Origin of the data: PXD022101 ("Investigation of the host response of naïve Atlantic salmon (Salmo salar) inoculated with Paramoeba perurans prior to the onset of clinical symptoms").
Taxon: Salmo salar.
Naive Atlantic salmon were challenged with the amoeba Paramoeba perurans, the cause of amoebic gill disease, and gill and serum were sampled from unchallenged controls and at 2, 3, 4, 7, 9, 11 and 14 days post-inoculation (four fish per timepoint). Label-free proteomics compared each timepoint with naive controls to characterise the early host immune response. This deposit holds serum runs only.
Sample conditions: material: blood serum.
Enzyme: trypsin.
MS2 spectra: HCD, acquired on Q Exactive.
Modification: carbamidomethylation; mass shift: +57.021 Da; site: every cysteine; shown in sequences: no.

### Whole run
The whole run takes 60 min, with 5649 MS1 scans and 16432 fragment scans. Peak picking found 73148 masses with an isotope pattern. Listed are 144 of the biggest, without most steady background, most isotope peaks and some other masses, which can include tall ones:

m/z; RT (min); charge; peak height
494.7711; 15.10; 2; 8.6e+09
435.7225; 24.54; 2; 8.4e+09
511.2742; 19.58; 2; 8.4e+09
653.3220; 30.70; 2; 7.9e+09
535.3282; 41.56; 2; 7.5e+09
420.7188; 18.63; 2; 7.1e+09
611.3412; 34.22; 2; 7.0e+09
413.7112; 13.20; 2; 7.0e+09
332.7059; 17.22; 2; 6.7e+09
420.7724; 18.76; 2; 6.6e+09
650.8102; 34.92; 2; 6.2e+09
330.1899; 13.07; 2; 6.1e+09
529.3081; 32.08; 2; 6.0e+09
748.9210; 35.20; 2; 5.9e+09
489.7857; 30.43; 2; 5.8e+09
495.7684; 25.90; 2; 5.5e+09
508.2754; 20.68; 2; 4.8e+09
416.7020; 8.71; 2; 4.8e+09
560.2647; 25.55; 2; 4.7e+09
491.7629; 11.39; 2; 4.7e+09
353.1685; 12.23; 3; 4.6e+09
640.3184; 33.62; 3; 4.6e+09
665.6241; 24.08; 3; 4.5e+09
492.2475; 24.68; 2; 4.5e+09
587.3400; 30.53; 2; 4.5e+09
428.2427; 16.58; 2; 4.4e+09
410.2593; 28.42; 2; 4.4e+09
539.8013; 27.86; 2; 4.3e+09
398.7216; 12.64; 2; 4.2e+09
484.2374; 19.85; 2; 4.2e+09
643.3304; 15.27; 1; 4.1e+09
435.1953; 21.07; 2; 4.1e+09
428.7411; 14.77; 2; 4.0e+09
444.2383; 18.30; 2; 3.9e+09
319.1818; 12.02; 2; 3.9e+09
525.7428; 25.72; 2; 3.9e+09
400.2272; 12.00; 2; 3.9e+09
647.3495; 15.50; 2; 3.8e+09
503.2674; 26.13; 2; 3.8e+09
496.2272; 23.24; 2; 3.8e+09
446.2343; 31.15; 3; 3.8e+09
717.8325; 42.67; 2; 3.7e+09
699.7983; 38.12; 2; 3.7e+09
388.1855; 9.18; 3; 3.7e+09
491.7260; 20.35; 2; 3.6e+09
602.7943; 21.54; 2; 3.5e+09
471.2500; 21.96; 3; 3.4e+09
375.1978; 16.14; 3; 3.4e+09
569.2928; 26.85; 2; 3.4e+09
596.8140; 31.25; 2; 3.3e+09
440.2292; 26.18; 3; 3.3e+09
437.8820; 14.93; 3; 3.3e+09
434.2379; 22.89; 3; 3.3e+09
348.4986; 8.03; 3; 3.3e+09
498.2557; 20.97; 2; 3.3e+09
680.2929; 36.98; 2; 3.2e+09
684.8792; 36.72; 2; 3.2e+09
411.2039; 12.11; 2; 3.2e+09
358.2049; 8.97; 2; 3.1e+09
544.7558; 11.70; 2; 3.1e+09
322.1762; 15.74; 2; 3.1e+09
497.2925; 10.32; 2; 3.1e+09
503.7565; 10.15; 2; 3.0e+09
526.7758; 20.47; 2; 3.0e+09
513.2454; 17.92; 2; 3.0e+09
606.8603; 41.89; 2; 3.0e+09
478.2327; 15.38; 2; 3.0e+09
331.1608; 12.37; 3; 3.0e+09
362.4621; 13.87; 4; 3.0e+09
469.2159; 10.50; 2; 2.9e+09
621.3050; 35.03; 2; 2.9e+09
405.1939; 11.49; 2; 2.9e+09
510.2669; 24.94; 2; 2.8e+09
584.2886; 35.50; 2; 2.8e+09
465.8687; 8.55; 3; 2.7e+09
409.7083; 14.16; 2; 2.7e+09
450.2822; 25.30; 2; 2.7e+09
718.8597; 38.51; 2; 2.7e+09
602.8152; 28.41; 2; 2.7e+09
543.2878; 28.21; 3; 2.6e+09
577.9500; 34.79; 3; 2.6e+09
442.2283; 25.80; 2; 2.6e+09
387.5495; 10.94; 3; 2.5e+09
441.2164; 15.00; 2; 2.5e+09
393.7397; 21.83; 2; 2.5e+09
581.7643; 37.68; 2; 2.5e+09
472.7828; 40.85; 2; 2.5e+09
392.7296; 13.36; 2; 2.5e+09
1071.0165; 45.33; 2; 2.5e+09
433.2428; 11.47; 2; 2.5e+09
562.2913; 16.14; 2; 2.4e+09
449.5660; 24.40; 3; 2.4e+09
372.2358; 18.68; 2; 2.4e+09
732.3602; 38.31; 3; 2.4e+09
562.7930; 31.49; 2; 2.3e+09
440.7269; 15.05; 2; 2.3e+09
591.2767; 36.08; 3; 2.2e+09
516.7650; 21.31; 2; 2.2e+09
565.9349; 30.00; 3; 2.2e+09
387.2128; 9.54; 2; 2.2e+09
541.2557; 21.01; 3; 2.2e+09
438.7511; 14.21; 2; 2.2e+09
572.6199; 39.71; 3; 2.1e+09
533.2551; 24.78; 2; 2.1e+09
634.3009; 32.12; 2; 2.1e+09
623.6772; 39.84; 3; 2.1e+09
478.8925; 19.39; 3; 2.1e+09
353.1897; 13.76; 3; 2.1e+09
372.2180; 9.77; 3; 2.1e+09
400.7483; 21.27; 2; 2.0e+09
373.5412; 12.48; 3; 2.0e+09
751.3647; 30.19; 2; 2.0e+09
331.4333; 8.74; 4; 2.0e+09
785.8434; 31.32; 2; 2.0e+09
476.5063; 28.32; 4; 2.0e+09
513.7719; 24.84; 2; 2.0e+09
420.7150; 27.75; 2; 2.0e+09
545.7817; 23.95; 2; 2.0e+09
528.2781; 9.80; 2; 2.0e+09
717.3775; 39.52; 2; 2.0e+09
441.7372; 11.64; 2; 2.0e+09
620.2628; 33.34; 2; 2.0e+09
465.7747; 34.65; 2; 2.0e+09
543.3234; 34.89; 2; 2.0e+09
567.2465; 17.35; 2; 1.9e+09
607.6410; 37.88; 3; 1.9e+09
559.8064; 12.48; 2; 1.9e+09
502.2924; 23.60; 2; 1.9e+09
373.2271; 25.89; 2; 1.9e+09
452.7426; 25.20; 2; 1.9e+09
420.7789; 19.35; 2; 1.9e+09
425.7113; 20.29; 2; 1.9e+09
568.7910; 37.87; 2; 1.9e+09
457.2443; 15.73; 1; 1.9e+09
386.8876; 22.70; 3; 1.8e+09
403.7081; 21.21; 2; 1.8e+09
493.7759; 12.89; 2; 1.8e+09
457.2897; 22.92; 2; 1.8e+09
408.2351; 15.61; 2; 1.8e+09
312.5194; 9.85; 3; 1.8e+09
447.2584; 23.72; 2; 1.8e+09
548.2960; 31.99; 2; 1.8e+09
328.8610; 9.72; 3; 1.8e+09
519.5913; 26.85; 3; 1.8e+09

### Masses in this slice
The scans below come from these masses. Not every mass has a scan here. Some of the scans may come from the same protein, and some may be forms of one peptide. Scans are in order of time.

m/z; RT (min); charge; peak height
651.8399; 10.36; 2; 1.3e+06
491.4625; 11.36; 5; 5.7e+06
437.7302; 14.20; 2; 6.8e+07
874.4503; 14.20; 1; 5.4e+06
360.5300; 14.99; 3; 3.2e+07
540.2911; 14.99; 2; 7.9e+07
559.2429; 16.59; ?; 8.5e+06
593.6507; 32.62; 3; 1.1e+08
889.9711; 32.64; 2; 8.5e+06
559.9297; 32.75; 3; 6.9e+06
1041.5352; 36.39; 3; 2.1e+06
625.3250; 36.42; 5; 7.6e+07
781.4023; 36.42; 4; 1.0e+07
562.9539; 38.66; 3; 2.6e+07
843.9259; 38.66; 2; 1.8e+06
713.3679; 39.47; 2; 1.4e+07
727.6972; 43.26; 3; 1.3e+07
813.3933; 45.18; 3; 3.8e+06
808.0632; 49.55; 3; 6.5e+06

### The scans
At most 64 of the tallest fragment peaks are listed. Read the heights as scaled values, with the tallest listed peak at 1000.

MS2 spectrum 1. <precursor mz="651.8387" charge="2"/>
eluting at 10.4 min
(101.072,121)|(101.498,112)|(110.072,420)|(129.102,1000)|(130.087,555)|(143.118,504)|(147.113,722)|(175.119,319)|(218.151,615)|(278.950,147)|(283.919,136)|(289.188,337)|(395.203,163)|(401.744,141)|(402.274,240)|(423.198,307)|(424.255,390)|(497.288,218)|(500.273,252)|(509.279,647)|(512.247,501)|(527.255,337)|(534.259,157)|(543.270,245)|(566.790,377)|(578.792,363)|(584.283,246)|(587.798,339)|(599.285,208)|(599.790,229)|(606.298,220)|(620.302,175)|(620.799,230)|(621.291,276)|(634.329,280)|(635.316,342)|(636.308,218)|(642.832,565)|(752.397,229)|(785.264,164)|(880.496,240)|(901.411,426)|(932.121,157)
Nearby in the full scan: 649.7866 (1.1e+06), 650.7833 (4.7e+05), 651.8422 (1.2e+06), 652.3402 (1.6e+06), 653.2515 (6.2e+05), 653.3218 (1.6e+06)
Peptide matches:
- AVDHVNKDIAAK and a sodium ion in place of a proton (+21.982 Da), position not fixed by the fragments - 90%
Annotation:
110.072  H immonium
129.102  y1-H2O
130.087  y1-NH3
143.118  a2
147.113  y1
218.151  y2
289.188  y3
395.203  a4
402.274  y4
423.198  b4
500.273  y9-H2O 2+
509.279  y9 2+
534.259  b10-H2O 2+
543.270  b10 2+
566.790  y10 2+
578.792  b11 2+
636.308  b6
642.832  precursor-H2O 2+
880.496  y8
901.411  b8

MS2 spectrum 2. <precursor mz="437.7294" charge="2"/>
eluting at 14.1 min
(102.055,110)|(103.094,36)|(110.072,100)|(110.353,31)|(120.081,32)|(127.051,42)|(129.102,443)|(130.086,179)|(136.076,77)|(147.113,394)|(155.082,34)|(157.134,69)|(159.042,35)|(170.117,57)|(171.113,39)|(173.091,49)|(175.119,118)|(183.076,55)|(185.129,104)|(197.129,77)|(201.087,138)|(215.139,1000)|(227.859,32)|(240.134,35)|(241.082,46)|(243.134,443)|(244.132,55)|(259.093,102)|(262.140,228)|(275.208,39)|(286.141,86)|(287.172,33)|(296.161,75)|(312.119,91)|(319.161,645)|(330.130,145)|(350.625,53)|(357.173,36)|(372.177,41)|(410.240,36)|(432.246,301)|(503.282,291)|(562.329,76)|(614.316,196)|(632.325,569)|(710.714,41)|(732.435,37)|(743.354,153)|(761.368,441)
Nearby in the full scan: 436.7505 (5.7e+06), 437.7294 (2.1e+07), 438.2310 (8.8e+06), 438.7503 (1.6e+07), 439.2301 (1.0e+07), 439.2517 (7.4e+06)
Peptide matches:
- IEEALGDK - 99%
Annotation:
102.055  E immonium
129.102  y1-H2O
130.086  y1-NH3
147.113  y1
157.134  AL-CO internal
171.113  LG internal
173.091  EA-CO internal
183.076  EA-H2O internal
185.129  AL internal
201.087  EA internal
215.139  a2
241.082  EE-H2O internal
243.134  b2
244.132  y2-H2O
259.093  EE internal
262.140  y2
286.141  LGD internal
312.119  EEA-H2O internal
319.161  y3
330.130  EEA internal
372.177  b3
432.246  y4
503.282  y5
614.316  y6-H2O
632.325  y6
743.354  y7-H2O
761.368  y7

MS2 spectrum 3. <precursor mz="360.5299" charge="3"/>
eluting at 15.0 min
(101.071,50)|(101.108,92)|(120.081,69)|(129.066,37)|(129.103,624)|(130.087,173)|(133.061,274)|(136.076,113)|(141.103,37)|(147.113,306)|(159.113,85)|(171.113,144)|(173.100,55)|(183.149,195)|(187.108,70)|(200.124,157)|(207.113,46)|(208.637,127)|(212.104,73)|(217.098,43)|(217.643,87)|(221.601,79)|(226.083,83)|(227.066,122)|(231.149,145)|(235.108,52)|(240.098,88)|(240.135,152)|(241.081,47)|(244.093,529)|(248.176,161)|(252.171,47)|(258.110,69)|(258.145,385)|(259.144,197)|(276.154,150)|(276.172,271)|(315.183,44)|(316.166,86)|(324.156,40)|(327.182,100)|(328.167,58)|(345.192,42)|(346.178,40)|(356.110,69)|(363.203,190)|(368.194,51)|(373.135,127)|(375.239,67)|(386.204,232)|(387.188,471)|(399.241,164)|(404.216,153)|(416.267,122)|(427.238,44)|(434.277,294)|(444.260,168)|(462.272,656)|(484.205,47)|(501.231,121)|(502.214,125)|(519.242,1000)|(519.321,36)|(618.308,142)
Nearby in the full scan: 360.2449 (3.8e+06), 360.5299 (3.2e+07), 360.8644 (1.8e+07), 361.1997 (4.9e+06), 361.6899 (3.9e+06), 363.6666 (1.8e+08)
Peptide matches:
- KFSVVDQEK - 99%
Annotation:
101.071  Q immonium
101.108  a1
120.081  F immonium
129.103  y1-H2O
130.087  y1-NH3
147.113  y1
159.113  SV-CO internal
173.100  b3-H2O 2+
187.108  SV internal
207.113  FS-CO internal
217.098  FS-H2O internal
235.108  FS internal
240.098  QE-H2O internal
244.093  DQ internal
248.176  a2
258.110  QE internal
258.145  y2-H2O
259.144  b2-NH3
276.154  y2
276.172  b2
345.192  b3-H2O
346.178  b3-NH3
363.203  b3
373.135  DQE internal
386.204  y3-H2O
387.188  y3-NH3
404.216  y3
434.277  a4
444.260  b4-H2O
462.272  b4
501.231  y4-H2O
502.214  y4-NH3
519.242  y4
618.308  y5

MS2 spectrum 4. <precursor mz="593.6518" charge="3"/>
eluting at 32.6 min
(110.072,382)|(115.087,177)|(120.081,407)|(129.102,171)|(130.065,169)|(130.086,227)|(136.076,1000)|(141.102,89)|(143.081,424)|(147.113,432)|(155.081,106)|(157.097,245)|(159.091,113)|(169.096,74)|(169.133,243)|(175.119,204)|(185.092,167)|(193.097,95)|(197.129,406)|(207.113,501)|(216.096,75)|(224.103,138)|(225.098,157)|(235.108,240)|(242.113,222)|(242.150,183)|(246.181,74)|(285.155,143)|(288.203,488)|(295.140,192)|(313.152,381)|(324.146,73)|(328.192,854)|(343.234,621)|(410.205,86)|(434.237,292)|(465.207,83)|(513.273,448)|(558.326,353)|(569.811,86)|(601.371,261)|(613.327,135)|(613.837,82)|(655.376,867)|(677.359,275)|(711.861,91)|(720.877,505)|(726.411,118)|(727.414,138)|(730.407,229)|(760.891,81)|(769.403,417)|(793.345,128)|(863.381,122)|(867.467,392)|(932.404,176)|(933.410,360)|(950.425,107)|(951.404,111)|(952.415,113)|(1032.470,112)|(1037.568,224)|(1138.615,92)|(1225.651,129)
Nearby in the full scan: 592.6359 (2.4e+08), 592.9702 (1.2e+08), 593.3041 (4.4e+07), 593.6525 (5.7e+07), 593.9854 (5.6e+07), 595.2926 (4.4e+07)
Peptide matches:
- AAVPSGASTGIHEALELR - 99%
Annotation:
110.072  H immonium
115.087  a2
143.081  b2
175.119  y1
216.096  SGA internal
224.103  PSG-H2O internal
242.113  PSG internal
242.150  b3
288.203  y2
313.152  PSGA internal
434.237  y7 2+
513.273  y15 3+
569.811  y10 2+
601.371  y5
613.327  y11 2+
677.359  y13 2+
711.861  y14-H2O 2+
720.877  y14 2+
730.407  y6
760.891  y15-NH3 2+
769.403  y15 2+
867.467  y7
1037.568  y9
1138.615  y10
1225.651  y11
Probably co-isolated: AYFSHWASVAPGSAPVK [z=3] - y1 147.113, b2 235.108, y2 246.181, y3 343.234, y6 558.326, y7 655.376, y8 726.411, b7 863.381

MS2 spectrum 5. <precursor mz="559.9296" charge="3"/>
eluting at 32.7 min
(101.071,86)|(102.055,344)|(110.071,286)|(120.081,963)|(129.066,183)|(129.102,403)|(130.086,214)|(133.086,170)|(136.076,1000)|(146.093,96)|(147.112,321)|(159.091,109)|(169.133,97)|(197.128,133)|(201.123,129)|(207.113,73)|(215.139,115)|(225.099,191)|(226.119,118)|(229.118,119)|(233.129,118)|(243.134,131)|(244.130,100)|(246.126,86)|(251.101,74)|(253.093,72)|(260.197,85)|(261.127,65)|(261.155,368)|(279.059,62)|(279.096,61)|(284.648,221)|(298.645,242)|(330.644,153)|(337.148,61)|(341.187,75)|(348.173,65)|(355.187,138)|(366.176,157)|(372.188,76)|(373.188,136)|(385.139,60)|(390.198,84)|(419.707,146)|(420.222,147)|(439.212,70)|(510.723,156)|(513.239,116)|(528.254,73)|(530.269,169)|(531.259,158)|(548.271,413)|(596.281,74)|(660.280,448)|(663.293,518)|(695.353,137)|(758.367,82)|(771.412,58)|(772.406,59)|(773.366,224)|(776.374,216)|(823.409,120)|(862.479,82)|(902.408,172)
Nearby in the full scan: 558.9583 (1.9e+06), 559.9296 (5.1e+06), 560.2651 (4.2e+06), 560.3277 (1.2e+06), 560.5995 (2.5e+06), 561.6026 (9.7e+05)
Peptide matches:
- IDHFM[Oxidation]LELDGTENK - 99%
Annotation:
102.055  E immonium
110.071  H immonium
120.081  F immonium
129.102  y1-H2O
130.086  y1-NH3
147.112  y1
201.123  a2
215.139  LE-CO internal
225.099  DH-CO internal
229.118  b2
233.129  M[Oxidation]L-CO internal
243.134  LE internal
244.130  y2-NH3
246.126  y4 2+
253.093  DH internal
261.127  M[Oxidation]L internal
261.155  y2
330.644  b5 2+
366.176  b3
372.188  y3-H2O
390.198  y3
513.239  b4
548.271  y5
596.281  b5-CH4SO
660.280  b5
663.293  y6
758.367  y7-H2O
773.366  b6
776.374  y7
902.408  b7

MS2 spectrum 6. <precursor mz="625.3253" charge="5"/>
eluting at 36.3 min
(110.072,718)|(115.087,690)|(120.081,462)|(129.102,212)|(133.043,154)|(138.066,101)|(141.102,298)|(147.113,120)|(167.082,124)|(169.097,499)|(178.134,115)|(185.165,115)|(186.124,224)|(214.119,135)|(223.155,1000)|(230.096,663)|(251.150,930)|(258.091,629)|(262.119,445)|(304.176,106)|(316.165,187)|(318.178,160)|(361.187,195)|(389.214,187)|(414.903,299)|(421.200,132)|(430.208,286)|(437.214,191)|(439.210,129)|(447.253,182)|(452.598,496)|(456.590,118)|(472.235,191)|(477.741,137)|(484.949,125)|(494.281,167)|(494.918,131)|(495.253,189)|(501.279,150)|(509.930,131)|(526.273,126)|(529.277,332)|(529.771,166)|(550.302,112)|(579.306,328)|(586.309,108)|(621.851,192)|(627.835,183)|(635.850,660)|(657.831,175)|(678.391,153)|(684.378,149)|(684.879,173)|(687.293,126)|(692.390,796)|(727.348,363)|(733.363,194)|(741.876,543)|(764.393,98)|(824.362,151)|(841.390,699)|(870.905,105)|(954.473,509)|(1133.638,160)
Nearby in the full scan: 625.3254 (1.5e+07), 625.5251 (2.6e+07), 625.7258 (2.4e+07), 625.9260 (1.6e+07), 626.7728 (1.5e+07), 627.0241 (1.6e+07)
Peptide matches:
- HIADLAGHKDVILPCPAFNVINGGSHAGNK - 99%
Annotation:
110.072  H immonium
120.081  F immonium
129.102  y1-H2O
133.043  C(cam) immonium
141.102  PA-CO internal
147.113  y1
169.097  PA internal
186.124  NV-CO internal
214.119  NV internal
223.155  a2
230.096  PC-CO internal
251.150  b2
258.091  PC internal
262.119  FN internal
304.176  b3-H2O
316.165  PAF internal
318.178  y3
361.187  FNV internal
389.214  y4
421.200  y9 2+
430.208  PAFN internal
437.214  b4
477.741  y10 2+
494.281  b14 3+
494.918  y15 3+
495.253  y15 3+ isotope
526.273  y5
529.277  PAFNV internal
529.771  b10 2+
550.302  b5
579.306  b11 2+
635.850  b12 2+
657.831  y13 2+
687.293  PCPAFN internal
692.390  b13 2+
727.348  y8
733.363  y15-NH3 2+
741.876  y15 2+
824.362  y9-NH3
841.390  y9
954.473  y10

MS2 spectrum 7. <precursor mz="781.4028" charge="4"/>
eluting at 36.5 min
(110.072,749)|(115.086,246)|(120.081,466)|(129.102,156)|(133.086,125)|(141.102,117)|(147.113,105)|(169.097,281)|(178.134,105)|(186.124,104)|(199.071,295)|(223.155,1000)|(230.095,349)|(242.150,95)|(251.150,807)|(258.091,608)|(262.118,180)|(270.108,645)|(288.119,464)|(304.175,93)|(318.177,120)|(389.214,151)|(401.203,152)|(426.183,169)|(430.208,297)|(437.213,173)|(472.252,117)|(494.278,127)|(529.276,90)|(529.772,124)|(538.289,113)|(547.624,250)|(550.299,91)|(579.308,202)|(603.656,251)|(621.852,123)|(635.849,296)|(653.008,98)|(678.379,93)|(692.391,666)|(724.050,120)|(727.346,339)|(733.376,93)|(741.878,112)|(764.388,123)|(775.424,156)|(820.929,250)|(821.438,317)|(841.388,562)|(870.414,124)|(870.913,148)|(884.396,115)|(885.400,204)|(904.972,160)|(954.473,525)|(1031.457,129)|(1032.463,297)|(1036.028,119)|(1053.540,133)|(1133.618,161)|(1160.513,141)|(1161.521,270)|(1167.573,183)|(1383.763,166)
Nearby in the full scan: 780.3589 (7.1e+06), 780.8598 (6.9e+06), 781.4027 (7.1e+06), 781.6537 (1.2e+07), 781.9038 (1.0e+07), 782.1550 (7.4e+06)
The same neutral mass as scan 6, in a different charge state and at about the same time. Recurring here: scan 6's b14 3+, y1, y3, y4, y8, y9, y10 and y15 2+.
Peptide matches:
- HIADLAGHKDVILPCPAFNVINGGSHAGNK - 99%
Annotation:
110.072  H immonium
120.081  F immonium
129.102  y1-H2O
141.102  PA-CO internal
147.113  y1
169.097  PA internal
223.155  a2
230.095  PC-CO internal
242.150  LAG internal
251.150  b2
258.091  PC internal
262.118  FN internal
304.175  b3-H2O
318.177  y3
389.214  y4
426.183  PCPA internal
430.208  PAFN internal
437.213  b4
472.252  b9 2+
494.278  b14 3+
529.276  PAFNV internal
529.772  b10 2+
547.624  b15 3+
550.299  b5
579.308  b11 2+
603.656  b17 3+
635.849  b12 2+
692.391  b13 2+
727.346  y8
741.878  y15 2+
820.929  b15 2+
821.438  b15 2+ isotope
841.388  y9
870.414  y17 2+
870.913  y17 2+ isotope
904.972  b17 2+
954.473  y10
1053.540  y11
1167.573  y12
1383.763  b13
Probably co-isolated: DTALQFTEQGYMR [z=2] - b3 288.119, b4 401.203, y7 884.396, y8 1031.457

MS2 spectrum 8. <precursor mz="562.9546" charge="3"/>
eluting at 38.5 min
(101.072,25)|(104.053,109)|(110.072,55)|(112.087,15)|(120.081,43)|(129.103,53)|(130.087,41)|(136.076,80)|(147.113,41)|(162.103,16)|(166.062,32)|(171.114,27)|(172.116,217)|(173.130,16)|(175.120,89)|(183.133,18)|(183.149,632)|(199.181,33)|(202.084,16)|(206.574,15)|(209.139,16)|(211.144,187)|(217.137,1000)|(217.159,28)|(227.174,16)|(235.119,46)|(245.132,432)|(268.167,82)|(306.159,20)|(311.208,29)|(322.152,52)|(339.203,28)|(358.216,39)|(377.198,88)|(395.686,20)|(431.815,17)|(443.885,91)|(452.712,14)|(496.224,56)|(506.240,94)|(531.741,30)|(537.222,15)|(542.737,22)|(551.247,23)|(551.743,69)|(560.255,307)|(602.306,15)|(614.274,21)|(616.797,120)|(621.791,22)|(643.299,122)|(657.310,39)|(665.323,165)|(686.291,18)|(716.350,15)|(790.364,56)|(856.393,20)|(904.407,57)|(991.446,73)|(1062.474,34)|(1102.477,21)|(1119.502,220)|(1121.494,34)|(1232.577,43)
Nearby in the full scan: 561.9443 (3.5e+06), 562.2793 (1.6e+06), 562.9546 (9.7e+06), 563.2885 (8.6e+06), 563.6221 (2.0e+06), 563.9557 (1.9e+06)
Peptide matches:
- MILPIGASNFHEAMR - 99%
Annotation:
104.053  M immonium
110.072  H immonium
112.087  R-NH3 immonium
120.081  F immonium
171.114  IG internal
175.120  y1
183.149  LP-CO internal
199.181  IL-CO internal
202.084  SN internal
211.144  LP internal
217.137  a2
227.174  IL internal
245.132  b2
268.167  PIG internal
306.159  y2
322.152  y5 2+
339.203  PIGA internal
358.216  b3
377.198  y3
395.686  y6 2+
443.885  y12 3+
452.712  y7 2+
496.224  y8 2+
506.240  y4
531.741  y9 2+
551.247  y10-H2O 2+
551.743  y10-NH3 2+
560.255  y10 2+
616.797  y11 2+
643.299  y5
665.323  y12 2+
790.364  y6
904.407  y7
991.446  y8
1062.474  y9
1102.477  y10-NH3
1119.502  y10
1232.577  y11

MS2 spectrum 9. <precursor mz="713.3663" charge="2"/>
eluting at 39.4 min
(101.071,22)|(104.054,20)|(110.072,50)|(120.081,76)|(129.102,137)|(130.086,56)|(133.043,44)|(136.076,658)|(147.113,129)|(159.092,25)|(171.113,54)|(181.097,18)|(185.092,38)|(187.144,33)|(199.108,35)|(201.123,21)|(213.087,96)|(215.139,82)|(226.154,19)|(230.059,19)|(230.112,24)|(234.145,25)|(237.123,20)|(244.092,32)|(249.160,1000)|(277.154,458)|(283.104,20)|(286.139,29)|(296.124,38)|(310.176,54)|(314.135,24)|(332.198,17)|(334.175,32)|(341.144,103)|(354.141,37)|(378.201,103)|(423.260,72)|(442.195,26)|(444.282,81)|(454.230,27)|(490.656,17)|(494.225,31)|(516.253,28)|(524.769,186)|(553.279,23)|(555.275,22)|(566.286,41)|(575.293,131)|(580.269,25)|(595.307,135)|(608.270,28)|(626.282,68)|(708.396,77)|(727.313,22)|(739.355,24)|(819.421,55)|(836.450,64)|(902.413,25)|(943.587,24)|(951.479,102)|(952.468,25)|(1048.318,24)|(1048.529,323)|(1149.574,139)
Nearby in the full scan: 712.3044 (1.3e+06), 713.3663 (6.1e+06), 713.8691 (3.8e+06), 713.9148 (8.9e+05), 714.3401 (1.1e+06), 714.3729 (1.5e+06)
Peptide matches:
- YITPDQLGDLYK - 99%
Annotation:
101.071  Q immonium
129.102  y1-H2O
130.086  y1-NH3
136.076  Y immonium
147.113  y1
171.113  LG internal
181.097  TP-H2O internal
185.092  PD-CO internal
187.144  IT-CO internal
199.108  TP internal
213.087  PD internal
215.139  IT internal
244.092  DQ internal
249.160  a2
277.154  b2
286.139  LGD internal
296.124  TPD-H2O internal
310.176  y2
314.135  TPD internal
341.144  PDQ internal
378.201  b3
423.260  y3
442.195  TPDQ internal
454.230  PDQL internal
516.253  y9-NH3 2+
524.769  y9 2+
566.286  y10-H2O 2+
575.293  y10 2+
595.307  y5
626.282  PDQLGD internal
708.396  y6
819.421  y7-NH3
836.450  y7
951.479  y8
1048.529  y9
1149.574  y10

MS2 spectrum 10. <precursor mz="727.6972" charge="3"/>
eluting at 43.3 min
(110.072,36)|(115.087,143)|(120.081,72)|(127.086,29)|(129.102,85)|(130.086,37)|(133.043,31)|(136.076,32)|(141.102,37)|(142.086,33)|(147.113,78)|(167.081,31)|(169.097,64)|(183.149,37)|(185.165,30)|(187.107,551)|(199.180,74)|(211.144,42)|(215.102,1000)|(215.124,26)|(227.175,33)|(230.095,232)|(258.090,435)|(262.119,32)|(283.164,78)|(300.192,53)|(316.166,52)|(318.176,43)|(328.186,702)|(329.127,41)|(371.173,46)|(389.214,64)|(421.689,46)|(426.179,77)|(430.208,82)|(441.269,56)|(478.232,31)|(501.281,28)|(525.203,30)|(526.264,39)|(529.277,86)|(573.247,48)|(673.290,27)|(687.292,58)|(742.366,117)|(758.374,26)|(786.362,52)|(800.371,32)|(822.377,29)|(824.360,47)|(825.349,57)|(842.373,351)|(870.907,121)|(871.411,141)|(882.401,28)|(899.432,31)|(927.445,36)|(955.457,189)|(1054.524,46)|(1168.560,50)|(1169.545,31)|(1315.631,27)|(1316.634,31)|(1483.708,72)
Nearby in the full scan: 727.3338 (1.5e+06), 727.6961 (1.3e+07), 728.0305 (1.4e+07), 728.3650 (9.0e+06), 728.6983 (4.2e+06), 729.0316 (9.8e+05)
Against scan 7, the neutral mass is about 941.51 Da lighter. Shared peaks include that scan's y1, y3 and y4.
Peptide matches:
- DVILPCPAFNVIN[Deamidated]GGSHAGNK - 85%
- other - 15%
Annotation:
110.072  H immonium
120.081  F immonium
129.102  y1-H2O
130.086  y1-NH3
133.043  C(cam) immonium
141.102  PA-CO internal
147.113  y1
169.097  PA internal
183.149  LP-CO internal
187.107  a2
199.180  IL-CO internal
211.144  LP internal
215.102  b2
227.175  IL internal
230.095  PC-CO internal
258.090  PC internal
262.119  FN internal
300.192  a3
316.166  PAF internal
318.176  y3
328.186  b3
329.127  CPA internal
371.173  LPC internal
389.214  y4
421.689  y9 2+
426.179  PCPA internal
430.208  PAFN internal
441.269  b4
478.232  y10 2+
526.264  y5
529.277  PAFNV internal
573.247  PCPAF internal
687.292  PCPAFN internal
742.366  y15 2+
822.377  y16 2+
824.360  y9-H2O
825.349  y9-NH3
842.373  y9
870.907  y17 2+
871.411  y17 2+ isotope
927.445  y18 2+
955.457  y10
1054.524  y11
1168.560  y12
1315.631  y13
1316.634  y13 isotope
1483.708  y15

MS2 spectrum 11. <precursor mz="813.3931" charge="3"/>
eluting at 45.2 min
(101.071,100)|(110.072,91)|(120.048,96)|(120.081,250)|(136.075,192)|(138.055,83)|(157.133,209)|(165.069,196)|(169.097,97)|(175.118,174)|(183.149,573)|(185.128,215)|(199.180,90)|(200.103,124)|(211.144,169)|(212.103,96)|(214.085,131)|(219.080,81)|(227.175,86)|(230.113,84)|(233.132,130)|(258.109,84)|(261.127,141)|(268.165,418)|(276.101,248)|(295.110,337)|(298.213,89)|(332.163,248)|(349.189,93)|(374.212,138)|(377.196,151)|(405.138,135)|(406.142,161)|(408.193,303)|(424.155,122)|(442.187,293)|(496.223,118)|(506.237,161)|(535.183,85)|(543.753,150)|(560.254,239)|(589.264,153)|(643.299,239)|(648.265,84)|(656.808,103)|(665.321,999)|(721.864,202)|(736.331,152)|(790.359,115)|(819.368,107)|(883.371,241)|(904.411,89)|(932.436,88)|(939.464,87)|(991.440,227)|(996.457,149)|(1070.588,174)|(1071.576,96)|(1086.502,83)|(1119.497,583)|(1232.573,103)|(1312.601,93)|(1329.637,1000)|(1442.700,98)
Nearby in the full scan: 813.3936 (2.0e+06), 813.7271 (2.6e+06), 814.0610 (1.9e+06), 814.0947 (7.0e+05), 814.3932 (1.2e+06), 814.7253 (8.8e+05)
Relative to scan 8, the neutral mass is about 751.32 Da heavier. The peaks in common include scan 8's y6, y7, y8, y8 2+, y10, y10 2+, y11 and y12 2+. Shifted by that mass: that scan's b2 to 996.457 (b8 here).
Peptide matches:
- LAM[Oxidation]QEFM[Oxidation]ILPIGASNFHEAMR - 99%
Annotation:
101.071  Q immonium
110.072  H immonium
120.081  F immonium
157.133  a2
175.118  y1
183.149  LP-CO internal
185.128  b2
199.180  IL-CO internal
211.144  LP internal
219.080  AM[Oxidation] internal
227.175  IL internal
230.113  QE-CO internal
233.132  M[Oxidation]I-CO internal
258.109  QE internal
261.127  M[Oxidation]I internal
268.165  b3-CH4SO
276.101  M[Oxidation]Q internal
295.110  FM[Oxidation] internal
332.163  b3
374.212  M[Oxidation]IL internal
377.196  y3
406.142  EFM[Oxidation]-H2O internal
408.193  FM[Oxidation]I internal
424.155  EFM[Oxidation] internal
496.223  y8 2+
506.237  y4
560.254  y10 2+
589.264  b5
643.299  y5
656.808  y12-NH3 2+
665.321  y12 2+
721.864  y13 2+
736.331  b6
790.359  y6
819.368  b7-CH4SO
883.371  b7
904.411  y7
991.440  y8
996.457  b8
1119.497  y10
1232.573  y11
1312.601  y12-NH3
1329.637  y12
1442.700  y13

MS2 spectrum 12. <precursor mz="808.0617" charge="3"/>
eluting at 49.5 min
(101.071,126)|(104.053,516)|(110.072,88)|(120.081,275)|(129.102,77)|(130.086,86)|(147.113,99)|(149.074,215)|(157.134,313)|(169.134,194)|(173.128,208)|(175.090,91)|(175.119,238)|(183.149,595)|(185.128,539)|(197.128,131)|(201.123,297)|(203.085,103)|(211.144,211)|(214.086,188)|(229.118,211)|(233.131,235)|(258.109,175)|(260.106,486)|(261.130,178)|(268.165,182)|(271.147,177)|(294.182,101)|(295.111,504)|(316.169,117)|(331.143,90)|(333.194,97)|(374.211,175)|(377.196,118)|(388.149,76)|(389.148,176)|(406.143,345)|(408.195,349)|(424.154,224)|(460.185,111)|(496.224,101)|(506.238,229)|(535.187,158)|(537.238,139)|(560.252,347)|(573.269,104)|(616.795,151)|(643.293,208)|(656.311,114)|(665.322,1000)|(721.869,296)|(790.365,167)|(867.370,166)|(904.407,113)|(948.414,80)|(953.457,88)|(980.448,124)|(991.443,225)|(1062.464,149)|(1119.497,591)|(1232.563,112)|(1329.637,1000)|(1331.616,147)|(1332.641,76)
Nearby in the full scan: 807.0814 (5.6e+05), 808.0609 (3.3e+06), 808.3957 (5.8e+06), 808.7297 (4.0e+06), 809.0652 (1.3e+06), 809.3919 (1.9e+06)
Relative to scan 11, the neutral mass is about 15.99 Da lighter. Shared peaks include that scan's y7, y8, y8 2+, y10, y10 2+, y12, y12 2+ and y13 2+. Moved by the same mass: that scan's b3 to 316.169, b5 to 573.269, b7 to 867.370, b8 to 980.448.
Peptide matches:
- LAMQEFM[Oxidation]ILPIGASNFHEAMR - 99%
Annotation:
101.071  Q immonium
104.053  M immonium
110.072  H immonium
120.081  F immonium
157.134  a2
175.090  AM-CO internal
175.119  y1
183.149  LP-CO internal
185.128  b2
203.085  AM internal
211.144  LP internal
258.109  QE internal
260.106  MQ internal
268.165  PIG internal
295.111  FM[Oxidation] internal
316.169  b3
331.143  AMQ internal
374.211  M[Oxidation]IL internal
377.196  y3
389.148  MQE internal
406.143  EFM[Oxidation]-H2O internal
408.195  FM[Oxidation]I internal
424.154  EFM[Oxidation] internal
460.185  AMQE internal
496.224  y8 2+
506.238  y4
537.238  EFM[Oxidation]I internal
560.252  y10 2+
573.269  b5
616.795  y11 2+
643.293  y5
656.311  y12-H2O 2+
665.322  y12 2+
721.869  y13 2+
790.365  y6
867.370  b7
904.407  y7
980.448  b8
991.443  y8
1062.464  y9
1119.497  y10
1329.637  y12

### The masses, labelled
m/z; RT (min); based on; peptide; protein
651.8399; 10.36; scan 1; AVDHVNKDIAAK with a sodium ion in place of a proton (+21.982 Da) (unlocalised); ENO3
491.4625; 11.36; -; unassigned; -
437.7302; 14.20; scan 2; IEEALGDK; a variant or close relative of ENO3
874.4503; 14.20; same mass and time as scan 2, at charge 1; IEEALGDK; a variant or close relative of ENO3
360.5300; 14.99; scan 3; KFSVVDQEK; ENO3
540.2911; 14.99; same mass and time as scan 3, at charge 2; KFSVVDQEK; ENO3
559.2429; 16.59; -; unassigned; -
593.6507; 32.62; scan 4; AAVPSGASTGIHEALELR; a variant or close relative of ENO3
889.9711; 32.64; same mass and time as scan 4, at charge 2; AAVPSGASTGIHEALELR; a variant or close relative of ENO3
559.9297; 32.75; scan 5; IDHFM[Oxidation]LELDGTENK; ENO3
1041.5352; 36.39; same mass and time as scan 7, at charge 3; HIADLAGHKDVILPCPAFNVINGGSHAGNK; ENO3
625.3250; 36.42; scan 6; HIADLAGHKDVILPCPAFNVINGGSHAGNK; ENO3
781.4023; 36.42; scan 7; HIADLAGHKDVILPCPAFNVINGGSHAGNK; ENO3
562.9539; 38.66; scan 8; MILPIGASNFHEAMR; ENO3
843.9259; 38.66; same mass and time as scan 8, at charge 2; MILPIGASNFHEAMR; ENO3
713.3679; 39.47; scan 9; YITPDQLGDLYK; a variant or close relative of ENO3
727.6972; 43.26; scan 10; DVILPCPAFNVIN[Deamidated]GGSHAGNK; ENO3
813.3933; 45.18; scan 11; LAM[Oxidation]QEFM[Oxidation]ILPIGASNFHEAMR; ENO3
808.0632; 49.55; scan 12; LAMQEFM[Oxidation]ILPIGASNFHEAMR; ENO3

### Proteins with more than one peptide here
- Scans 1, 2, 3, 4, 5, 6, 7, 8, 9, 10, 11 and 12: 10 peptides of Beta-enolase (ENO3, B5DGQ7) or of its close relatives.